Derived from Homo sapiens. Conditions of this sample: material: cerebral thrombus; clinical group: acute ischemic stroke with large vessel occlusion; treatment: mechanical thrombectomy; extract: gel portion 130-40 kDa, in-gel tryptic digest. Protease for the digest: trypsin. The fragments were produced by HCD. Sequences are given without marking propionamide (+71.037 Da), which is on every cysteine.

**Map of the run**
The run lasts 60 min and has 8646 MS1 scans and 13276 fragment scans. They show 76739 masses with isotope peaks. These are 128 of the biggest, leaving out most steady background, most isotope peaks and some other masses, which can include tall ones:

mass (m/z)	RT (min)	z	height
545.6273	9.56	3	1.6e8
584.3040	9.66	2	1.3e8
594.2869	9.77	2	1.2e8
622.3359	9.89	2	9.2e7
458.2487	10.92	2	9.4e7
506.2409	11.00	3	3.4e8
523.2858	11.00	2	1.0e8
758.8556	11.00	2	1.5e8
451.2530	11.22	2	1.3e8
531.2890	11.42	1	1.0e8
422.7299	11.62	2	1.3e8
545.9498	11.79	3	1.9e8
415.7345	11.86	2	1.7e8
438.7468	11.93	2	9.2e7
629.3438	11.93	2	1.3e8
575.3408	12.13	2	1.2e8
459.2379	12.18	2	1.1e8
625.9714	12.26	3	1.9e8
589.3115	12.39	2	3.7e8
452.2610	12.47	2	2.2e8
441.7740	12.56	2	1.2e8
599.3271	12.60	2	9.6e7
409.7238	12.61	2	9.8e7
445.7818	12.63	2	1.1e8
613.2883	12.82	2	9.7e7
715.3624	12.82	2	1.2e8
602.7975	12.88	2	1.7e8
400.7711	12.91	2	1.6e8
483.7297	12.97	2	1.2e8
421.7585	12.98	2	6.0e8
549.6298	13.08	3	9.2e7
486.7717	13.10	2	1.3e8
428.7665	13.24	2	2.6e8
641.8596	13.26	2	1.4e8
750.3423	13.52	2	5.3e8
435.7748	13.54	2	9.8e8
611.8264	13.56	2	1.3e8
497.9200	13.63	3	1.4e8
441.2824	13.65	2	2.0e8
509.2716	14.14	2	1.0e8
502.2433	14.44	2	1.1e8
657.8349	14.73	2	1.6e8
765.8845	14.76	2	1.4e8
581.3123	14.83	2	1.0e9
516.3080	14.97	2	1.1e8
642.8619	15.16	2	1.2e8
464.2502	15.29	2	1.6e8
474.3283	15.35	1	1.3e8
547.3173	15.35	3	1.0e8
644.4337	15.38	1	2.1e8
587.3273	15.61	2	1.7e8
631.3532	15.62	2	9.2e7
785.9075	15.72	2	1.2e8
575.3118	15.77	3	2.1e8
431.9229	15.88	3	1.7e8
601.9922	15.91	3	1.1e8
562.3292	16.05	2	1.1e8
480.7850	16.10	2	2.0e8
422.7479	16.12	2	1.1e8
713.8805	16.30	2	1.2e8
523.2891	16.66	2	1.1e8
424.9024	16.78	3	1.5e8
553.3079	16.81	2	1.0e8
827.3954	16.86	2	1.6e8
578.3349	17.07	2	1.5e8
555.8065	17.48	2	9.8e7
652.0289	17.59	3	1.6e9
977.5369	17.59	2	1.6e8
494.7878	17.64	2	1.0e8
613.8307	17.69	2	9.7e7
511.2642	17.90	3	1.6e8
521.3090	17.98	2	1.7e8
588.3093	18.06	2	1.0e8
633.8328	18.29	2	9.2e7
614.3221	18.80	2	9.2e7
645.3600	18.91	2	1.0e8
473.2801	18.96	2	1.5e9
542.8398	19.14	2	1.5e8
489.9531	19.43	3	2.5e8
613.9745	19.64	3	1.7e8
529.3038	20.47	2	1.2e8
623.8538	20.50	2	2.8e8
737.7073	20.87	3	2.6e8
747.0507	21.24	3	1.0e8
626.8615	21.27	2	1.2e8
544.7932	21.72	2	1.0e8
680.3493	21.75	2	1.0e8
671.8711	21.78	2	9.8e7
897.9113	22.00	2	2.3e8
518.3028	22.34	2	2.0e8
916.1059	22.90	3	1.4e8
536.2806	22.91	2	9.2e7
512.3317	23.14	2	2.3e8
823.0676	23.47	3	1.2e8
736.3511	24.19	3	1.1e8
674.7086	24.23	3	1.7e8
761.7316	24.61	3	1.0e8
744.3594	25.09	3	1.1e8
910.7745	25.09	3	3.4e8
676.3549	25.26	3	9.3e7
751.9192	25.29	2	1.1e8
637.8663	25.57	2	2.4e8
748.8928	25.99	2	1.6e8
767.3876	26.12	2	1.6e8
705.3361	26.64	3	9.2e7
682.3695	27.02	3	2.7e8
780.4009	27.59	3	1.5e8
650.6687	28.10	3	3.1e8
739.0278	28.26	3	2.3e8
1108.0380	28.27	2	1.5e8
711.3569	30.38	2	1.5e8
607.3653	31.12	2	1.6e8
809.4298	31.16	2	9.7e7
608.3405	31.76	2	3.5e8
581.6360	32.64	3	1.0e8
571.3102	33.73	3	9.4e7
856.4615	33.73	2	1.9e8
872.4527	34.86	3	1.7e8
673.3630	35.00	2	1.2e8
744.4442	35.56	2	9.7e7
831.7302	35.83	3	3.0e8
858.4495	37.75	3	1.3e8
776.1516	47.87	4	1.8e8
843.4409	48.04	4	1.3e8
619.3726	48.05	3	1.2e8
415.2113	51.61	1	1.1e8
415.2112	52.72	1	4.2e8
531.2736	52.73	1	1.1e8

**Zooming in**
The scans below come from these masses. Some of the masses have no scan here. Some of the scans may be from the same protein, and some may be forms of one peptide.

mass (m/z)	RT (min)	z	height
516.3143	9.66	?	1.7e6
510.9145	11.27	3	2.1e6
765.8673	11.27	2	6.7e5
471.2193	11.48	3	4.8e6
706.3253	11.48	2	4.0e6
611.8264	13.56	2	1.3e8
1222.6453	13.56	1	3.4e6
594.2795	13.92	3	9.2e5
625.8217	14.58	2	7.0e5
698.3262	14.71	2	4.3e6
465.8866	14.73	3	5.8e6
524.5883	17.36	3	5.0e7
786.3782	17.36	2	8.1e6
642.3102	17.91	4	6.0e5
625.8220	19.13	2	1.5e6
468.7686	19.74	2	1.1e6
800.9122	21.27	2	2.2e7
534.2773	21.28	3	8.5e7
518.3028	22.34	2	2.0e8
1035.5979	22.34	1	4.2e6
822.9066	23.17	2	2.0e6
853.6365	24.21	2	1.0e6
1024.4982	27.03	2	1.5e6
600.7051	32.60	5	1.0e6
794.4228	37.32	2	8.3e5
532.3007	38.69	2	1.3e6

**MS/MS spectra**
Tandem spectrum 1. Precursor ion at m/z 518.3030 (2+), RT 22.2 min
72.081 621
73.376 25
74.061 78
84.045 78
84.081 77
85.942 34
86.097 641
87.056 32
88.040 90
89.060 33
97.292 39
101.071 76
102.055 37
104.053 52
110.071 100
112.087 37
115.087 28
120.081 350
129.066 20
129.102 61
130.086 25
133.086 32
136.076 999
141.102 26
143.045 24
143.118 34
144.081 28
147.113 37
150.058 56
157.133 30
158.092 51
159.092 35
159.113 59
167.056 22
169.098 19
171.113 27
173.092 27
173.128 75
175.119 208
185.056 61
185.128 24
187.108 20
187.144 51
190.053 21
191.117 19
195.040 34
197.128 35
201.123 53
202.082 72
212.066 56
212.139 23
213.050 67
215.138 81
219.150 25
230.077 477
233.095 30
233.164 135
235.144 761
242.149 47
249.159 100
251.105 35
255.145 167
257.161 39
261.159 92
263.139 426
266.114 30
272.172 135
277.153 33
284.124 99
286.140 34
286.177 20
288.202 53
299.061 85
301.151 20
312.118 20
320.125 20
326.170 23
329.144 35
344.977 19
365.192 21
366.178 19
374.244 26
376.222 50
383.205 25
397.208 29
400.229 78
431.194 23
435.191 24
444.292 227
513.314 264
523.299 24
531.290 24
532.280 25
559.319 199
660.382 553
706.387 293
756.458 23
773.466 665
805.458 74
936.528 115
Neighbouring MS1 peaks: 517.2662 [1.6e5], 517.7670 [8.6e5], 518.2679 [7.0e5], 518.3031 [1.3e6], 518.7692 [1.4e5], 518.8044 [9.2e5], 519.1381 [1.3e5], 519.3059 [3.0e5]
Annotated peaks:
  175.119 y1 +R
  272.172 y2 +P
  400.229 y3 +Q
  513.314 y4 +L
  257.161 y4^2+
  660.382 y5 +F
  773.466 y6 +L
  936.528 y7 +Y
  263.139 b2 +VY
  376.222 b3 +L
  158.092 y1-NH3
  255.145 y2-NH3
  383.205 y3-NH3
  235.144 a2
  233.164 internal-LF-CO
  242.149 internal-LQ
  249.159 internal-YL-CO
  261.159 internal-LF
  277.153 internal-YL
  374.244 internal-LFL
  72.081 imm V
  84.045 imm Q-NH3
  86.097 imm L/I
  101.071 imm Q
  112.087 imm R-NH3
  120.081 imm F
  136.076 imm Y
Proposed peptide: VYLFLQPR
Probability correct: 0.99
From: Integrin alpha-IIb (ITGA2B, P08514)

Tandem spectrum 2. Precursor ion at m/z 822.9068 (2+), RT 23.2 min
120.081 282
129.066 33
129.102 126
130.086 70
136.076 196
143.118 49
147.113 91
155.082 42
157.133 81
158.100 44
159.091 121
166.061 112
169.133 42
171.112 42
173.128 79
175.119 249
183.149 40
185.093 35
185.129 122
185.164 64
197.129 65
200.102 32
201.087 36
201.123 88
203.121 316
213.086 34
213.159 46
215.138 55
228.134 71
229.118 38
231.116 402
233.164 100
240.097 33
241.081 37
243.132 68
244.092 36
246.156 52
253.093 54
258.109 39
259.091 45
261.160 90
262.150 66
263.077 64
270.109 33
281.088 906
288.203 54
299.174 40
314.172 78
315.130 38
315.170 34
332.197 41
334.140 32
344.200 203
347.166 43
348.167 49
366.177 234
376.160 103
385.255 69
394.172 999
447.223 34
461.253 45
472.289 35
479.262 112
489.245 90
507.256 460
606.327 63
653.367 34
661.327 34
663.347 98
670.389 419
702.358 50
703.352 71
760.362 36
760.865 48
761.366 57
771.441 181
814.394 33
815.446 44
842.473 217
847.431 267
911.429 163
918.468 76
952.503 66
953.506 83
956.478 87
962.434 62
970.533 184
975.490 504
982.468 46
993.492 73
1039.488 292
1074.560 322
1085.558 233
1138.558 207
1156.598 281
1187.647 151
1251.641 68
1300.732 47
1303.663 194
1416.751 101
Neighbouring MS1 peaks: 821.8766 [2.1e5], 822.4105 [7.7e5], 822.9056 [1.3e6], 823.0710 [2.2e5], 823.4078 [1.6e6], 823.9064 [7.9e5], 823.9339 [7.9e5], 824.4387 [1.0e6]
Annotated peaks:
  175.119 y1 +R
  262.150 y2 +S
  911.429 y7
  982.468 y8 +A
  1039.488 y9 +G
  1138.558 y10 +V
  1251.641 y11 +L
  166.061 b1 +[Formyl]-H
  281.088 b2 +D
  394.172 b3 +L
  507.256 b4 +L
  606.327 b5 +V
  663.347 b6 +G
  847.431 y7-CH4SO
  918.468 y8-CH4SO
  975.490 y9-CH4SO
  1074.560 y10-CH4SO
  1187.647 y11-CH4SO
  1300.732 y12-CH4SO
  263.077 b2-H2O
  376.160 b3-H2O
  489.245 b4-H2O
  253.093 a2
  366.177 a3
  479.262 a4
  814.394 precursor-NH3^2+
  228.134 internal-VGA
  136.076 imm Y
Proposed peptide: [Formyl]-HDLLVGAPLYM[Oxidation]ESR
Probability correct: 0.85
From: Integrin alpha-IIb (ITGA2B, P08514)

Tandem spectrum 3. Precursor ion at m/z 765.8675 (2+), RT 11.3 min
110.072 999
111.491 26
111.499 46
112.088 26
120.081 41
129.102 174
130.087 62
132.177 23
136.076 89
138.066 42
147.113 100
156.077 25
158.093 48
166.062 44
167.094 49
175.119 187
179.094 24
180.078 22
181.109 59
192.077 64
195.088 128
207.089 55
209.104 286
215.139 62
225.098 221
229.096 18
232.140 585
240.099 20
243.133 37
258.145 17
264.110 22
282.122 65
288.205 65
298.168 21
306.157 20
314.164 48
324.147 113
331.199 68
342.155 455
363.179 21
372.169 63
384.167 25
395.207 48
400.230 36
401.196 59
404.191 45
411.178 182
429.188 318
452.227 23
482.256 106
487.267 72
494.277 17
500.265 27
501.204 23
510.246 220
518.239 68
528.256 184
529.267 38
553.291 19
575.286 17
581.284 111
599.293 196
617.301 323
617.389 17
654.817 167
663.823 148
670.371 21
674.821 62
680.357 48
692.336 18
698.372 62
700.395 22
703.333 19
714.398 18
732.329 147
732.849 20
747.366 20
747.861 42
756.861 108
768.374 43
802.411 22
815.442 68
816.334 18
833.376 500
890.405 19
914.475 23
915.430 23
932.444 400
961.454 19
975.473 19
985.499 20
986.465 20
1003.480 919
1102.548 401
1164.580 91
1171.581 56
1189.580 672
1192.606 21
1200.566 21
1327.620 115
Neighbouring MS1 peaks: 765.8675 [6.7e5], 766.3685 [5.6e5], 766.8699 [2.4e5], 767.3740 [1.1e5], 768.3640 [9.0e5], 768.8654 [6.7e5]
Annotated peaks:
  175.119 y1 +R
  232.140 y2 +G
  404.191 y4 +GD
  617.301 y6 +VN
  732.329 y7 +D
  833.376 y8 +T
  932.444 y9 +V
  1003.480 y10 +A
  1102.548 y11 +V
  1189.580 y12 +S
  663.823 y13^2+ +H
  692.336 y14^2+ +G
  342.155 b3 +FGH
  429.188 b4 +S
  528.256 b5 +V
  599.293 b6 +A
  158.093 y1-NH3
  501.204 y5-NH3
  1171.581 y12-H2O
  654.817 y13-H2O^2+
  324.147 b3-H2O
  411.178 b4-H2O
  510.246 b5-H2O
  581.284 b6-H2O
  680.357 b7-H2O
  314.164 a3
  401.196 a4
  500.265 a5
  756.861 precursor-H2O^2+
  167.094 internal-GH-CO
  195.088 internal-GH
  207.089 internal-HS-H2O
  225.098 internal-HS
  258.145 internal-SVA
  395.207 internal-HSVA
  110.072 imm H
  112.088 imm R-NH3
  120.081 imm F
Proposed peptide: FGHSVAVTDVNGDGR
Probability correct: 0.99
From: Integrin alpha-IIb (ITGA2B, P08514)

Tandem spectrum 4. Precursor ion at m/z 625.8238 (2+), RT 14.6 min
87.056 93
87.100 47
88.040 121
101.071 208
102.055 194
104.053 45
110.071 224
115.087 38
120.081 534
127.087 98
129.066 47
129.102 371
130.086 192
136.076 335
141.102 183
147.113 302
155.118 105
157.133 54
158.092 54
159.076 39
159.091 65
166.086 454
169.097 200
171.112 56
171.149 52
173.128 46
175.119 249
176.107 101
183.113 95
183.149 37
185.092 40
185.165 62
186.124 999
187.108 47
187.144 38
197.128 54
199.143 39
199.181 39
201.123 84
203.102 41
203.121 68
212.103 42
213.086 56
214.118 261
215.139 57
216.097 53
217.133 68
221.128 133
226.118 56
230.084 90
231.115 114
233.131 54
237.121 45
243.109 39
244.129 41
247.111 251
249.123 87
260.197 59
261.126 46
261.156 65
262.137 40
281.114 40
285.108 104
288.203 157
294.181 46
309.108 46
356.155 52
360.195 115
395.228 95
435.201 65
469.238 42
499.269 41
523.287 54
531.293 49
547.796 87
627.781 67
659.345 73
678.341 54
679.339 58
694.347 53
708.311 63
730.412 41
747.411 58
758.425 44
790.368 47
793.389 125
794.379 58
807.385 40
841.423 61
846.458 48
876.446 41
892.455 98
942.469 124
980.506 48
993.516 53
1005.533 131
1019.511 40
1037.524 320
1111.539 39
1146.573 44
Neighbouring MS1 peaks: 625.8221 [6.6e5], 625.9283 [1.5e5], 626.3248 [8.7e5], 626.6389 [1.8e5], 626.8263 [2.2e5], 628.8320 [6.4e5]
Annotated peaks:
  147.113 y1 +K
  294.181 y2 +F
  395.228 y3 +T
  523.287 y4 +Q
  980.506 y8
  1037.524 y9 +G
  214.118 b2 +NV
  129.102 y1-H2O
  130.086 y1-NH3
  876.446 y7-NH3
  1019.511 y9-H2O
  87.056 a1
  186.124 a2
  226.118 internal-VGS-H2O
  244.129 internal-VGS
  101.071 imm Q
  120.081 imm F
Proposed peptide: NVGSQT[Formyl]LQTFK
Probability correct: 0.80
Other candidates: NVGS[Formyl]QTLQTFK - 0.10
Positional isomers that this scan does not fully resolve.
From: Integrin alpha-IIb (ITGA2B, P08514)

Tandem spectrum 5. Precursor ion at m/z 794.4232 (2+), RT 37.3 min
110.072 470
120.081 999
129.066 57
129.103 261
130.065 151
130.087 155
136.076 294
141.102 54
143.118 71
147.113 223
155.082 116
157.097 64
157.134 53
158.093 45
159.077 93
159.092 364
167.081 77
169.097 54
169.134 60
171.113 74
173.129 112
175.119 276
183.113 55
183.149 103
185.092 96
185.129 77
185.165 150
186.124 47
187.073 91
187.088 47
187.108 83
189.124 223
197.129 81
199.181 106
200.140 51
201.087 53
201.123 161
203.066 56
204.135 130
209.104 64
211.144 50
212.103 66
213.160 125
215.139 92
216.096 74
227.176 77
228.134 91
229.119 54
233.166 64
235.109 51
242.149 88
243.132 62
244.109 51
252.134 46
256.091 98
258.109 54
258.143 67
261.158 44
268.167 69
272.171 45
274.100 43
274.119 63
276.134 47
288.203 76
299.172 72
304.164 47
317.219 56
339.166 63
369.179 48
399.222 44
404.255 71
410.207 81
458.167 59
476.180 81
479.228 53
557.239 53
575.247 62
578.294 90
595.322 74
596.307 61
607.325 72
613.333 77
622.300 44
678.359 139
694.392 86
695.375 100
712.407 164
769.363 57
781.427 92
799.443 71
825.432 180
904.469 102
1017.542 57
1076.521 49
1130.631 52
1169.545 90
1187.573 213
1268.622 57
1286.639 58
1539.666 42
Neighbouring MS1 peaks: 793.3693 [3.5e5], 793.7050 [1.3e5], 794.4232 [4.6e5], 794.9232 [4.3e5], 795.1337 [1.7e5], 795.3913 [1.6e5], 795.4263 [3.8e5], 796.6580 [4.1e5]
Annotated peaks:
  189.124 y2 +VA
  299.172 b3 +QGL
  613.333 b7
  712.407 b8 +V
  799.443 b9 +S
  1187.573 b12 +WSD
  1286.639 b13 +V
  171.113 y2-H2O
  339.166 b4-NH3
  410.207 b5-NH3
  595.322 b7-H2O
  596.307 b7-NH3
  694.392 b8-H2O
  695.375 b8-NH3
  781.427 b9-H2O
  1268.622 b13-H2O
  158.093 a2
  159.092 imm W
Proposed peptide: QGLGASVVSWSDVIVA
Probability correct: 0.90
From: Integrin alpha-IIb (ITGA2B, P08514)

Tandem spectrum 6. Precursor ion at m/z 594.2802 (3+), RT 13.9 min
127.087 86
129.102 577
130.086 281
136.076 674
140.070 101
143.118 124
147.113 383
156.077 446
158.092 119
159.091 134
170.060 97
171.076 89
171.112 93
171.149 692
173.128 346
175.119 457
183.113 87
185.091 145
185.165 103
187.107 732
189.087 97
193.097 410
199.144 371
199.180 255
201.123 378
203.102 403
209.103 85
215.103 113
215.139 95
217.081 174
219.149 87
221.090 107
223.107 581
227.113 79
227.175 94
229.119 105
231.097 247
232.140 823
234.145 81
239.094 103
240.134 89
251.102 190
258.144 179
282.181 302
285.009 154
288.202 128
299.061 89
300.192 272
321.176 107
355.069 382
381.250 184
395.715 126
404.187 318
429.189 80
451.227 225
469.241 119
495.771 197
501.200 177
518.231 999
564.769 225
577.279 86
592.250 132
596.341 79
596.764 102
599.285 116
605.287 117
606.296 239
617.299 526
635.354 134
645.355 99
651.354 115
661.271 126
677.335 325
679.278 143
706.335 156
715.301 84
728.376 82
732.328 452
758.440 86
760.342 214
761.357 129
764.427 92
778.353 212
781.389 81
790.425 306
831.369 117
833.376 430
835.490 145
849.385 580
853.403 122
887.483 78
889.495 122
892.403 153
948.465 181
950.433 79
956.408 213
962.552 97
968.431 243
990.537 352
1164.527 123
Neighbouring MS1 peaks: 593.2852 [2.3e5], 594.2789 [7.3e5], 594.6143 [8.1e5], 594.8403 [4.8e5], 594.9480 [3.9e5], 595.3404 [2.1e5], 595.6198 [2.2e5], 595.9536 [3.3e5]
Relative to scan 3, this peptide measures about 250.10 Da heavier. Shared peaks include scan 3's y1, y2, y4, y6, y7 and y8. Moved by the same mass: scan 3's b3 to 592.250 (b5 here), b4 to 679.278 (b6 here), b5 to 778.353 (b7 here), b6 to 849.385 (b8 here).
Annotated peaks:
  175.119 y1 +R
  232.140 y2 +G
  404.187 y4 +GD
  518.231 y5 +N
  617.299 y6 +V
  732.328 y7 +D
  833.376 y8 +T
  251.102 b2 +SY
  592.250 b5 +FGH
  679.278 b6 +S
  778.353 b7 +V
  849.385 b8 +A
  948.465 b9 +V
  1164.527 b11 +TD
  158.092 y1-NH3
  501.200 y5-NH3
  599.285 y6-H2O
  715.301 y7-NH3
  661.271 b6-H2O
  760.342 b7-H2O
  831.369 b8-H2O
  223.107 a2
  240.134 internal-SVA-H2O
  258.144 internal-SVA
  429.189 internal-FGHS
  136.076 imm Y
Proposed peptide: SYFGHSVAVTDVNGDGR
Probability correct: 0.99
From: Integrin alpha-IIb (ITGA2B, P08514)

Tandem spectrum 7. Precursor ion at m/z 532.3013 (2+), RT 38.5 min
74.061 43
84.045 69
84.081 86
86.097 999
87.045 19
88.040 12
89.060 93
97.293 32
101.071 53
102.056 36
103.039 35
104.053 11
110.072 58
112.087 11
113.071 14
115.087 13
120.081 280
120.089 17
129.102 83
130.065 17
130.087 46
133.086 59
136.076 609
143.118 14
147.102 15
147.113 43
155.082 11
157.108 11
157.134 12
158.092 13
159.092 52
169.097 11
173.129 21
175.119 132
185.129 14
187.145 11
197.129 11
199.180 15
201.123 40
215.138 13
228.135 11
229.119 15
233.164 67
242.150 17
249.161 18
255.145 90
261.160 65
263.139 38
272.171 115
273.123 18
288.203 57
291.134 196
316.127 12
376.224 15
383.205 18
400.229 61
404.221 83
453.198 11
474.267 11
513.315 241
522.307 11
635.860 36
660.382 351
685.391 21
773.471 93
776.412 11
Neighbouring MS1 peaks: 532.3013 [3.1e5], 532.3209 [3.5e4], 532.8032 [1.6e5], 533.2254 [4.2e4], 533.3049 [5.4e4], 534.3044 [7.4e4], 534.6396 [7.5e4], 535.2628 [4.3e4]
Against scan 1, this peptide measures about 28.00 Da heavier. The peaks in common include that scan's y1, y2, y3, y4, y5 and y6. Moved by the same mass: that scan's b2 to 291.134, b3 to 404.221.
Annotated peaks:
  175.119 y1 +R
  272.171 y2 +P
  400.229 y3 +Q
  513.315 y4 +L
  660.382 y5 +F
  773.471 y6 +L
  291.134 b2 +[Formyl]-VY
  404.221 b3 +L
  157.108 y1-H2O
  158.092 y1-NH3
  255.145 y2-NH3
  383.205 y3-NH3
  273.123 b2-H2O
  263.139 a2
  376.224 a3
  233.164 internal-LF-CO
  242.150 internal-LQ
  261.160 internal-LF
  84.045 imm Q-NH3
  86.097 imm L/I
  101.071 imm Q
  112.087 imm R-NH3
  120.081 imm F
  136.076 imm Y
Proposed peptide: [Formyl]-VYLFLQPR
Probability correct: 0.85
From: Integrin alpha-IIb (ITGA2B, P08514)

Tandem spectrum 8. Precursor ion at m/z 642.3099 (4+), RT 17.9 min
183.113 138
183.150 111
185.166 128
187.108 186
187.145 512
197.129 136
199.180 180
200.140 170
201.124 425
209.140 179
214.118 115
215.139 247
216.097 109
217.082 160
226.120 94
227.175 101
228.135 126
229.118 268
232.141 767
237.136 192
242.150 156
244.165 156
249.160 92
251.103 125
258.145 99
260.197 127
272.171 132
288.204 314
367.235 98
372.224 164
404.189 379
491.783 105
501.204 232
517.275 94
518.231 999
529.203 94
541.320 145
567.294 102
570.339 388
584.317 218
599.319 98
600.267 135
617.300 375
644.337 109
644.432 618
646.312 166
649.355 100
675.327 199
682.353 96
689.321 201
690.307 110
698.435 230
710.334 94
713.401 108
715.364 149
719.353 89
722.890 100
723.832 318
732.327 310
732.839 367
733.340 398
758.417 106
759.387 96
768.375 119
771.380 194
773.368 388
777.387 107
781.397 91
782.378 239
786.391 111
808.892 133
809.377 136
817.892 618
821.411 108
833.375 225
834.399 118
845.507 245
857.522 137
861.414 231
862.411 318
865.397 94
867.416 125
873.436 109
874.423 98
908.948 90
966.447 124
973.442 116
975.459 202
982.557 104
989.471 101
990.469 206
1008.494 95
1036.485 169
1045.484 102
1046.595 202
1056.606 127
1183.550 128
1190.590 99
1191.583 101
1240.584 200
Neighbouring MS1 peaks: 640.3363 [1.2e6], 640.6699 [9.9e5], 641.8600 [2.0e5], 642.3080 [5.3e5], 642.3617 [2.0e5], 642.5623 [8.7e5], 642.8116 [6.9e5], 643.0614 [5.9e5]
Compared with scan 6, this peptide measures about 785.39 Da heavier. Shared peaks include scan 6's y2, y4, y5, y6, y7 and y8. Shifted by that mass: scan 6's b2 to 1036.485 (b9 here).
Annotated peaks:
  232.141 y2 +GR
  404.189 y4 +GD
  518.231 y5 +N
  617.300 y6 +V
  732.327 y7 +D
  833.375 y8 +T
  584.317 b5
  715.364 b6 +M
  786.391 b7 +A
  873.436 b8 +S
  1036.485 b9 +Y
  1183.550 b10 +F
  1240.584 b11 +G
  689.321 b12^2+ +H
  732.839 b13^2+ +S
  782.378 b14^2+ +V
  817.892 b15^2+ +A
  867.416 b16^2+ +V
  975.459 b18^2+ +TD
  501.204 y5-NH3
  251.103 y5-NH3^2+
  600.267 y6-NH3
  567.294 b5-NH3
  768.375 b7-H2O
  723.832 b13-H2O^2+
  773.368 b14-H2O^2+
  808.892 b15-H2O^2+
  809.377 b15-NH3^2+
  908.948 b17-H2O^2+
  966.447 b18-H2O^2+
  1008.494 a9
  183.113 internal-VT-H2O
  187.108 internal-SV
  201.124 internal-VT
  214.118 internal-VN
  217.082 internal-TD
  258.145 internal-SVA
  733.340 b13^2+ isotope
Proposed peptide: LRGEQMASYFGHSVAVTDVNGDGR
Probability correct: 0.99
From: Integrin alpha-IIb (ITGA2B, P08514)

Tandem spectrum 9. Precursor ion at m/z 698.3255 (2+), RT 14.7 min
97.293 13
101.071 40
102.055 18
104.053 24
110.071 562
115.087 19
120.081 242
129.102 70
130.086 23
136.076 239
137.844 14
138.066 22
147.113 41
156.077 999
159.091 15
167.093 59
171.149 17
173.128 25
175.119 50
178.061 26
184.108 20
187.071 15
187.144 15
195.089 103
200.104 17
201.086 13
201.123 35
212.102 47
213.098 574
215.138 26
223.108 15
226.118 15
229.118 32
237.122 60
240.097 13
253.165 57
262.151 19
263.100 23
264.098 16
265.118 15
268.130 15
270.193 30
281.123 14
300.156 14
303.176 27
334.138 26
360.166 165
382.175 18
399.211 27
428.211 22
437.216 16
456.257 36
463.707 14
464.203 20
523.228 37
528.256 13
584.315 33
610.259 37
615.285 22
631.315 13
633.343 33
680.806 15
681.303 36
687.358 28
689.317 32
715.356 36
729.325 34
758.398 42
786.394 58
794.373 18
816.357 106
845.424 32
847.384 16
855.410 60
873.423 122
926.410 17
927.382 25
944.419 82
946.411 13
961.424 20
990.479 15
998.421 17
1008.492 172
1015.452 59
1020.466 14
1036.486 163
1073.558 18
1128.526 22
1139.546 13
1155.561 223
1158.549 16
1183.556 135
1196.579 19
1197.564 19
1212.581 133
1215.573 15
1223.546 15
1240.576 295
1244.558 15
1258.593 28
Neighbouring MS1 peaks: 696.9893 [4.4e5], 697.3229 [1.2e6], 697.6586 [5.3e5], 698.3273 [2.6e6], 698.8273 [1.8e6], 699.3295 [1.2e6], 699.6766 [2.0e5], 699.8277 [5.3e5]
Compared with scan 8, the neutral mass is about 1170.57 Da lighter. Recurring here: that scan's b5, b6, b7, b8, b9, b10 and b11.
Annotated peaks:
  156.077 y1 +H
  213.098 y2 +G
  360.166 y3 +F
  523.228 y4 +Y
  610.259 y5 +S
  681.303 y6 +A
  270.193 b2 +LR
  456.257 b4 +GE
  584.315 b5 +Q
  715.356 b6 +M
  786.394 b7 +A
  873.423 b8 +S
  437.216 b8^2+
  1036.486 b9 +Y
  1183.556 b10 +F
  1240.576 b11 +G
  138.066 y1-H2O
  195.089 y2-H2O
  253.165 b2-NH3
  855.410 b8-H2O
  428.211 b8-H2O^2+
  1223.546 b11-NH3
  687.358 a6
  758.398 a7
  845.424 a8
  1008.492 a9
  1155.561 a10
  1212.581 a11
  689.317 precursor-H2O^2+
  187.071 internal-GE
  101.071 imm Q
  102.055 imm E
  104.053 imm M
  110.071 imm H
  120.081 imm F
  136.076 imm Y
Proposed peptide: LRGEQMASYFGH
Probability correct: 0.99
From: Integrin alpha-IIb (ITGA2B, P08514)

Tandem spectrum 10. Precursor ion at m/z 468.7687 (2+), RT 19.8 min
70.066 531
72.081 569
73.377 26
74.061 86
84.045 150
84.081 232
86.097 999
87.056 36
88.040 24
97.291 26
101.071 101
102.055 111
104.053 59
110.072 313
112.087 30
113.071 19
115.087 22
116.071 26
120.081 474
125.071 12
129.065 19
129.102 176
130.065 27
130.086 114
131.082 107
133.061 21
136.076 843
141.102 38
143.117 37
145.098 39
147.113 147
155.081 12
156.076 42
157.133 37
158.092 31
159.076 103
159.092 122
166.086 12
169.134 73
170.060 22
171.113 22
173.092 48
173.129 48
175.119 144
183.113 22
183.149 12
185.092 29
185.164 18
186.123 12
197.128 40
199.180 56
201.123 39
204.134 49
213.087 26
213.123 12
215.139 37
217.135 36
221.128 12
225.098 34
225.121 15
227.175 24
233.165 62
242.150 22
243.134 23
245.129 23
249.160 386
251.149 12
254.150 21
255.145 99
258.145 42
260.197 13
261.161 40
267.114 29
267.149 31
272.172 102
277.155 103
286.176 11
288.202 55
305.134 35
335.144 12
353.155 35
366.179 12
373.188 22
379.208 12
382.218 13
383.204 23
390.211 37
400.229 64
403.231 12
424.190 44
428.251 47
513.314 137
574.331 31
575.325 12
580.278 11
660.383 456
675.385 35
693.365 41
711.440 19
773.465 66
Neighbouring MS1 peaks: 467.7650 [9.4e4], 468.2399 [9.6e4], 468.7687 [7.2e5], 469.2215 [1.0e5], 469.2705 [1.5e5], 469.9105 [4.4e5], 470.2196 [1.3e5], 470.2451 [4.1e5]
Against scan 1, the neutral mass is about 99.07 Da lighter. The peaks in common include scan 1's y1, y2, y3, y4, y5 and y6. Moved by the same mass: scan 1's b3 to 277.155 (b2 here).
Annotated peaks:
  175.119 y1 +R
  272.172 y2 +P
  400.229 y3 +Q
  513.314 y4 +L
  660.383 y5 +F
  773.465 y6 +L
  277.155 b2 +YL
  158.092 y1-NH3
  255.145 y2-NH3
  382.218 y3-H2O
  383.204 y3-NH3
  249.160 a2
  233.165 internal-LF-CO
  242.150 internal-LQ
  261.161 internal-LF
  70.066 imm P
  84.045 imm Q-NH3
  86.097 imm L/I
  101.071 imm Q
  112.087 imm R-NH3
  120.081 imm F
  136.076 imm Y
Proposed peptide: YLFLQPR
Probability correct: 0.99
From: Integrin alpha-IIb (ITGA2B, P08514)

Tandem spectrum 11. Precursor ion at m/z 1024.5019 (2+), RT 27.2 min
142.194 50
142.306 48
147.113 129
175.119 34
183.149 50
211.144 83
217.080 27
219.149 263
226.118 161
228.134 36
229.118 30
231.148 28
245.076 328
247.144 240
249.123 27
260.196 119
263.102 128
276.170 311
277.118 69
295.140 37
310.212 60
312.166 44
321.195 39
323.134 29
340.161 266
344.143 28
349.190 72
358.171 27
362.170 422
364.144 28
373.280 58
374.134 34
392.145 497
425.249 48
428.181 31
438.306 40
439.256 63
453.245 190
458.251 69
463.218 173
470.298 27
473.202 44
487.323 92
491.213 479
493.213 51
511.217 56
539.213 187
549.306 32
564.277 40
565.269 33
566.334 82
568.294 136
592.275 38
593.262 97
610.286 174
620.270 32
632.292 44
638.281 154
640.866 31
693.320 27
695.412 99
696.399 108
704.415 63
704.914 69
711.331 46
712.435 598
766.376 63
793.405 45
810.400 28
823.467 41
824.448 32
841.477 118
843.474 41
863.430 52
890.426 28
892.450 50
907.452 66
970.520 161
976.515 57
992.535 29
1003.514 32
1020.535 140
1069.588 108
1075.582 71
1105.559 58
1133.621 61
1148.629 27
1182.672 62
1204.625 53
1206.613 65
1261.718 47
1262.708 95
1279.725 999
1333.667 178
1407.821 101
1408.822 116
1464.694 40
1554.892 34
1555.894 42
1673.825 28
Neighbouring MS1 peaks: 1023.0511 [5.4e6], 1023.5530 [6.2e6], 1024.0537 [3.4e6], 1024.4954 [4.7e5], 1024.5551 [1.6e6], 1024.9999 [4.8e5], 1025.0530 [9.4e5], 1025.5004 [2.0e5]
Annotated peaks:
  175.119 y1 +R
  458.251 y3 +PW
  632.292 y4 +C
  892.450 y6 +FL
  1105.559 y9 +GGV
  1206.613 y10 +T
  1464.694 y12 +EE
Proposed peptide: TLGPSQEETGGVFLCPWR
Probability correct: 0.90
From: Integrin alpha-IIb (ITGA2B, P08514)
Likely co-fragmented peptide: VFDEFKPLVEEPQNLIK, 2+, precursor 1023.05. Ions: y1 147.113, b2 247.144, y2 260.196, b3 362.170, y3 373.280, y4 487.323, b4 491.213, b5 638.281, y6 712.435, b6 766.376, y7 841.477, b7 863.430, y8 970.520, b8 976.515, y9 1069.588, b9 1075.582, y10 1182.672, b10 1204.625, y11 1279.725, b11 1333.667, y12 1407.821, y13 1554.892

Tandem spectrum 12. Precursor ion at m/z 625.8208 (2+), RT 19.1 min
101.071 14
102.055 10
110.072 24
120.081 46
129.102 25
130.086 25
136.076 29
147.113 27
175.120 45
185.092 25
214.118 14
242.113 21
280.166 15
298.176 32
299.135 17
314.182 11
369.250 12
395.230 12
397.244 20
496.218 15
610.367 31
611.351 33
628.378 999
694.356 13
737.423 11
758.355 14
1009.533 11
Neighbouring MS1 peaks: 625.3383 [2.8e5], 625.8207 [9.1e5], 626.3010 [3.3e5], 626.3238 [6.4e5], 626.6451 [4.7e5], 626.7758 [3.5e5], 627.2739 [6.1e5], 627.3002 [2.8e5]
Annotated peaks:
  147.113 y1 +K
  395.230 y3 +TF
  737.423 y6 +TLQ
  1009.533 y9 +GSQ
  242.113 b2 +[Formyl]-NV
  299.135 b3 +G
  129.102 y1-H2O
  130.086 y1-NH3
  496.218 b5-H2O
  214.118 a2
  101.071 imm Q
  120.081 imm F
Proposed peptide: [Formyl]-NVGSQTLQTFK
Probability correct: 0.40
From: Integrin alpha-IIb (ITGA2B, P08514), if the peptide is right

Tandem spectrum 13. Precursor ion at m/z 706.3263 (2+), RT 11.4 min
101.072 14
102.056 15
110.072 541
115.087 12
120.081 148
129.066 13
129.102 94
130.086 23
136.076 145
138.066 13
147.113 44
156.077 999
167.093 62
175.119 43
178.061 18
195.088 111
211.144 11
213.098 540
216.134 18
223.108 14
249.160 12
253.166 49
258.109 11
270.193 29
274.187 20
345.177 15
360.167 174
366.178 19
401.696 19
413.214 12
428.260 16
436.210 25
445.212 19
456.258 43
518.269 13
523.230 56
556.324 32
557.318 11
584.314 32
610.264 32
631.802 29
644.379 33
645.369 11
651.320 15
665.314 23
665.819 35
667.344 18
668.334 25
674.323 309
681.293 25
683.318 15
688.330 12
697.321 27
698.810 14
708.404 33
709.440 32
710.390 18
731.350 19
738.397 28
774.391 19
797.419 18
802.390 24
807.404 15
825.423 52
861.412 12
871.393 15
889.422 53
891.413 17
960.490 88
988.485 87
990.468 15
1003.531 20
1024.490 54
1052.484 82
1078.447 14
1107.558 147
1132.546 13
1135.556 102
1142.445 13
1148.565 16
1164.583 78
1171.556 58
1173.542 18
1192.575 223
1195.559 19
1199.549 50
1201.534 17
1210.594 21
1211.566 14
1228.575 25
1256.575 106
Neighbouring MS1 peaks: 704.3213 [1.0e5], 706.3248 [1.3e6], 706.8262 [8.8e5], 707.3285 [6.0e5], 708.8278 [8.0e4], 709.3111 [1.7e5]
Against scan 9, this peptide measures about 16.00 Da heavier. The peaks in common include scan 9's b4, b5, y1, y2, y3, y4, y5 and y6. Moved by the same mass, divided by the ion's charge: that scan's b6 to 731.350, b7 to 802.390, b8 to 889.422, b8^2+ to 445.212, b9 to 1052.484.
Annotated peaks:
  156.077 y1 +H
  213.098 y2 +G
  360.167 y3 +F
  523.230 y4 +Y
  610.264 y5 +S
  681.293 y6 +A
  1142.445 y10
  270.193 b2 +LR
  456.258 b4 +GE
  584.314 b5 +Q
  731.350 b6 +M[Oxidation]
  366.178 b6^2+
  802.390 b7 +A
  401.696 b7^2+
  889.422 b8 +S
  445.212 b8^2+
  1052.484 b9 +Y
  1199.549 b10 +F
  1256.575 b11 +G
  138.066 y1-H2O
  195.088 y2-H2O
  253.166 b2-NH3
  825.423 b8-CH4SO
  436.210 b8-H2O^2+
  988.485 b9-CH4SO
  1135.556 b10-CH4SO
  1192.575 b11-CH4SO
  428.260 a4
  556.324 a5
  774.391 a7
  1024.490 a9
  1171.556 a10
  1228.575 a11
  674.323 precursor-CH4SO^2+
  697.321 precursor-H2O^2+
  258.109 internal-EQ
  101.072 imm Q
  102.056 imm E
  110.072 imm H
  120.081 imm F
  136.076 imm Y
Proposed peptide: LRGEQM[Oxidation]ASYFGH
Probability correct: 0.99
From: Integrin alpha-IIb (ITGA2B, P08514)

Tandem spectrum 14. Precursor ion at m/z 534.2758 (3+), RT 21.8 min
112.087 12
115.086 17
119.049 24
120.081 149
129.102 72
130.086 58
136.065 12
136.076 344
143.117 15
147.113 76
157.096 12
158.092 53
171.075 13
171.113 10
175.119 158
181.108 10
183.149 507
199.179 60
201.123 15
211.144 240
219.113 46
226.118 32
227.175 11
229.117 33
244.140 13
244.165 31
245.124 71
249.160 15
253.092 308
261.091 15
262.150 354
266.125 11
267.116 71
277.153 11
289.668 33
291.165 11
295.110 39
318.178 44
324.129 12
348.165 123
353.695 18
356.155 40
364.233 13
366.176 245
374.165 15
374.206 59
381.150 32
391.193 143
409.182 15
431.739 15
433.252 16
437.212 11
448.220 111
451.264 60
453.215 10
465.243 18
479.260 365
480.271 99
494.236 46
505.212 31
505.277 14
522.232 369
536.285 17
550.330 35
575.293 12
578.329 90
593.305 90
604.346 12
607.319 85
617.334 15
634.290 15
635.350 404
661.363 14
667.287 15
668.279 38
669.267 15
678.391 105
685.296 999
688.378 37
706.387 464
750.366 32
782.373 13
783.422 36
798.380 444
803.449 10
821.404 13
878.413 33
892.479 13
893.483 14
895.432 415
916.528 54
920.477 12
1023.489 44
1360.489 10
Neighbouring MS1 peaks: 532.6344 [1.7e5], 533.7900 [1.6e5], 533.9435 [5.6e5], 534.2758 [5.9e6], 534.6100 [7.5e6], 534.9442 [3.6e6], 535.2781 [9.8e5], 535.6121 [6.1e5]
Annotated peaks:
  175.119 y1 +R
  262.150 y2 +S
  391.193 y3 +E
  522.232 y4 +M
  685.296 y5 +Y
  798.380 y6 +L
  895.432 y7 +P
  448.220 y7^2+
  1023.489 y9 +GA
  253.092 b2 +HD
  366.176 b3 +L
  479.260 b4 +L
  578.329 b5 +V
  289.668 b5^2+
  635.350 b6 +G
  318.178 b6^2+
  706.387 b7 +A
  353.695 b7^2+
  916.528 b9 +PL
  158.092 y1-NH3
  244.140 y2-H2O
  245.124 y2-NH3
  374.165 y3-NH3
  667.287 y5-H2O
  878.413 y7-NH3
  348.165 b3-H2O
  617.334 b6-H2O
  688.378 b7-H2O
  451.264 a4
  550.330 a5
  678.391 a7
  129.102 internal-VG-CO
  157.096 internal-VG
  183.149 internal-PL-CO
  199.179 internal-LL-CO
  201.123 internal-DL-CO
  211.144 internal-PL
  226.118 internal-GAP
  227.175 internal-LL
  229.117 internal-DL
  249.160 internal-LY-CO
  261.091 internal-ME
  267.116 internal-YM-CO
  277.153 internal-LY
  295.110 internal-YM
  374.206 internal-PLY
  634.290 internal-PLYME
  112.087 imm R-NH3
  136.076 imm Y
Proposed peptide: HDLLVGAPLYMESR
Probability correct: 0.99
From: Integrin alpha-IIb (ITGA2B, P08514)

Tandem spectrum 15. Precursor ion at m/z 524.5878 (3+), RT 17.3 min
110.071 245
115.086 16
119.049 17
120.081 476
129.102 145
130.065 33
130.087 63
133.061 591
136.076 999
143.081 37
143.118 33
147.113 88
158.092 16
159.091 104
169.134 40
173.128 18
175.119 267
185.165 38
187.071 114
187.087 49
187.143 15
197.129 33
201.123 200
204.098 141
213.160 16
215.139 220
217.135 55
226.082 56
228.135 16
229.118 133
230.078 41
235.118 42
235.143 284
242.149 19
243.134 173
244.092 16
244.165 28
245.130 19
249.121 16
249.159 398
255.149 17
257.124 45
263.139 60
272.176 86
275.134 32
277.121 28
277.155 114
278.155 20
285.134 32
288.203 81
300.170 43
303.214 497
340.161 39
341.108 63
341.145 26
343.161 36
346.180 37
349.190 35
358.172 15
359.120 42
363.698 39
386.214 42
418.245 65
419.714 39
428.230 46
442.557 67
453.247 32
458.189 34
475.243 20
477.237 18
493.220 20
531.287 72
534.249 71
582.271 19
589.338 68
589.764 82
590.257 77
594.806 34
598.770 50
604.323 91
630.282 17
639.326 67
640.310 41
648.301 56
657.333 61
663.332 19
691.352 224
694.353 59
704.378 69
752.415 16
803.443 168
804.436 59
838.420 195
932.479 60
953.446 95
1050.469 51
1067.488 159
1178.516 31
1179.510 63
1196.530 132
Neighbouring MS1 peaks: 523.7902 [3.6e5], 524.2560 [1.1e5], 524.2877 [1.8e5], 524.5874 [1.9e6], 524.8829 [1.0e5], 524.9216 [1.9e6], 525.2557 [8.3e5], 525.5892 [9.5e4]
Annotated peaks:
  175.119 y1 +R
  303.214 y2 +K
  418.245 y3 +D
  604.323 y4 +W
  691.352 y5 +S
  346.180 y5^2+
  838.420 y6 +F
  419.714 y6^2+
  953.446 y7 +D
  1067.488 y8 +N
  534.249 y8^2+
  1196.530 y9 +E
  598.770 y9^2+
  648.301 y10^2+ +V
  277.155 b2 +IY
  158.092 y1-NH3
  1050.469 y8-NH3
  1178.516 y9-H2O
  1179.510 y9-NH3
  589.764 y9-H2O^2+
  590.257 y9-NH3^2+
  249.159 a2
  201.123 internal-VE-CO
  226.082 internal-EN-H2O
  229.118 internal-VE
  230.078 internal-ND
  235.143 internal-YV-CO
  244.092 internal-EN
  263.139 internal-YV
  341.108 internal-END-H2O
  343.161 internal-VEN
  359.120 internal-END
  458.189 internal-VEND
  120.081 imm F
  136.076 imm Y
  159.091 imm W
Proposed peptide: IYVENDFSWDKR
Probability correct: 0.99
From: Integrin alpha-IIb (ITGA2B, P08514)

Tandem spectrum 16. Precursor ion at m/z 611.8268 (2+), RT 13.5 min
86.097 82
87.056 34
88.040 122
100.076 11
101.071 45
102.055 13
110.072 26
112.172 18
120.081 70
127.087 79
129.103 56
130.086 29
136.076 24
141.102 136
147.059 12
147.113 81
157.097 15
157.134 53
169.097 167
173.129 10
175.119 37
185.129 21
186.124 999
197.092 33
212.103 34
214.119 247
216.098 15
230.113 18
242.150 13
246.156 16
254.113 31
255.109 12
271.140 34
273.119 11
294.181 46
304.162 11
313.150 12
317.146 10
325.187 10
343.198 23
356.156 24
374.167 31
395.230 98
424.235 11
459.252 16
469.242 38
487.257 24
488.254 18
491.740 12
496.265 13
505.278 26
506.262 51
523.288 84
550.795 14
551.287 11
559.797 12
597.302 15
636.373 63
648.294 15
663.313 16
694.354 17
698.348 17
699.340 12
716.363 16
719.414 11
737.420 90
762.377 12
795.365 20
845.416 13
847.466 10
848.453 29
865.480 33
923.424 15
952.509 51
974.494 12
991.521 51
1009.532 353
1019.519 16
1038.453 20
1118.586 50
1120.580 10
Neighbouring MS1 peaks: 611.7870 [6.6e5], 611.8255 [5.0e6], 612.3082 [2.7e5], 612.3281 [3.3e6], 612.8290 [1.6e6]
Annotated peaks:
  147.113 y1 +K
  294.181 y2 +F
  395.230 y3 +T
  523.288 y4 +Q
  636.373 y5 +L
  737.420 y6 +T
  865.480 y7 +Q
  952.509 y8 +S
  1009.532 y9 +G
  214.119 b2 +NV
  271.140 b3 +G
  129.103 y1-H2O
  130.086 y1-NH3
  505.278 y4-H2O
  506.262 y4-NH3
  719.414 y6-H2O
  847.466 y7-H2O
  848.453 y7-NH3
  424.235 y7-H2O^2+
  991.521 y9-H2O
  496.265 y9-H2O^2+
  197.092 b2-NH3
  254.113 b3-NH3
  87.056 a1
  186.124 a2
  157.097 internal-VG
  212.103 internal-QT-H2O
  216.098 internal-SQ
  230.113 internal-QT
  242.150 internal-LQ
  255.109 internal-GSQ-H2O
  273.119 internal-GSQ
  317.146 internal-SQT
  325.187 internal-QTL-H2O
  343.198 internal-QTL
  374.167 internal-GSQT
  86.097 imm L/I
  101.071 imm Q
  120.081 imm F
Proposed peptide: NVGSQTLQTFK
Probability correct: 0.99
From: Integrin alpha-IIb (ITGA2B, P08514)
Likely co-fragmented peptide: ALDGAFTEENR, 2+, precursor 611.79. Ions: y1 175.119, b2 185.129, y5 648.294, y6 795.365, y8 923.424, y9 1038.453

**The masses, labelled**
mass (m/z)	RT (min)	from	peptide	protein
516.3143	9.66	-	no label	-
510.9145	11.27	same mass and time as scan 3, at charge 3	FGHSVAVTDVNGDGR	ITGA2B
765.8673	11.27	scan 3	FGHSVAVTDVNGDGR	ITGA2B
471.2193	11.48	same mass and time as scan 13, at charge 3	LRGEQM[Oxidation]ASYFGH	ITGA2B
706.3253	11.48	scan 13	LRGEQM[Oxidation]ASYFGH	ITGA2B
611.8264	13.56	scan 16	NVGSQTLQTFK	ITGA2B
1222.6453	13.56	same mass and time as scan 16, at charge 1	NVGSQTLQTFK	ITGA2B
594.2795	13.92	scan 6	SYFGHSVAVTDVNGDGR	ITGA2B
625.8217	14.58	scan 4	NVGSQT[Formyl]LQTFK (site uncertain)	ITGA2B
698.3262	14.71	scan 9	LRGEQMASYFGH	ITGA2B
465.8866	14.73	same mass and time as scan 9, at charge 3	LRGEQMASYFGH	ITGA2B
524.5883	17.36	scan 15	IYVENDFSWDKR	ITGA2B
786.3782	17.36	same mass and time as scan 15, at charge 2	IYVENDFSWDKR	ITGA2B
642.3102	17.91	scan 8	LRGEQMASYFGHSVAVTDVNGDGR	ITGA2B
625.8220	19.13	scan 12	[Formyl]-NVGSQTLQTFK (only a guess)	ITGA2B, if the peptide is right
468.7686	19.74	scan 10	YLFLQPR	ITGA2B
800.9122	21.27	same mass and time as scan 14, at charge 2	HDLLVGAPLYMESR	ITGA2B
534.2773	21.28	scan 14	HDLLVGAPLYMESR	ITGA2B
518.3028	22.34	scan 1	VYLFLQPR	ITGA2B
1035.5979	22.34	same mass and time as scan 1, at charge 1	VYLFLQPR	ITGA2B
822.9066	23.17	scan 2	[Formyl]-HDLLVGAPLYM[Oxidation]ESR	ITGA2B
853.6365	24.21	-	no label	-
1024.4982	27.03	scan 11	TLGPSQEETGGVFLCPWR	ITGA2B
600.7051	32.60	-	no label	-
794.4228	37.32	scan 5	QGLGASVVSWSDVIVA	ITGA2B
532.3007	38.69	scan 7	[Formyl]-VYLFLQPR	ITGA2B

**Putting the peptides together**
- Scans 1, 2, 3, 4, 5, 6, 7, 8, 9, 10, 11, 13, 14, 15 and 16: 11 peptides of Integrin alpha-IIb (ITGA2B, P08514). These scans cover residues 73-90, 109-119, 122-137, 185-196, 311-348 and 359-366 of its 1039 residues. Scan 12 may belong here too.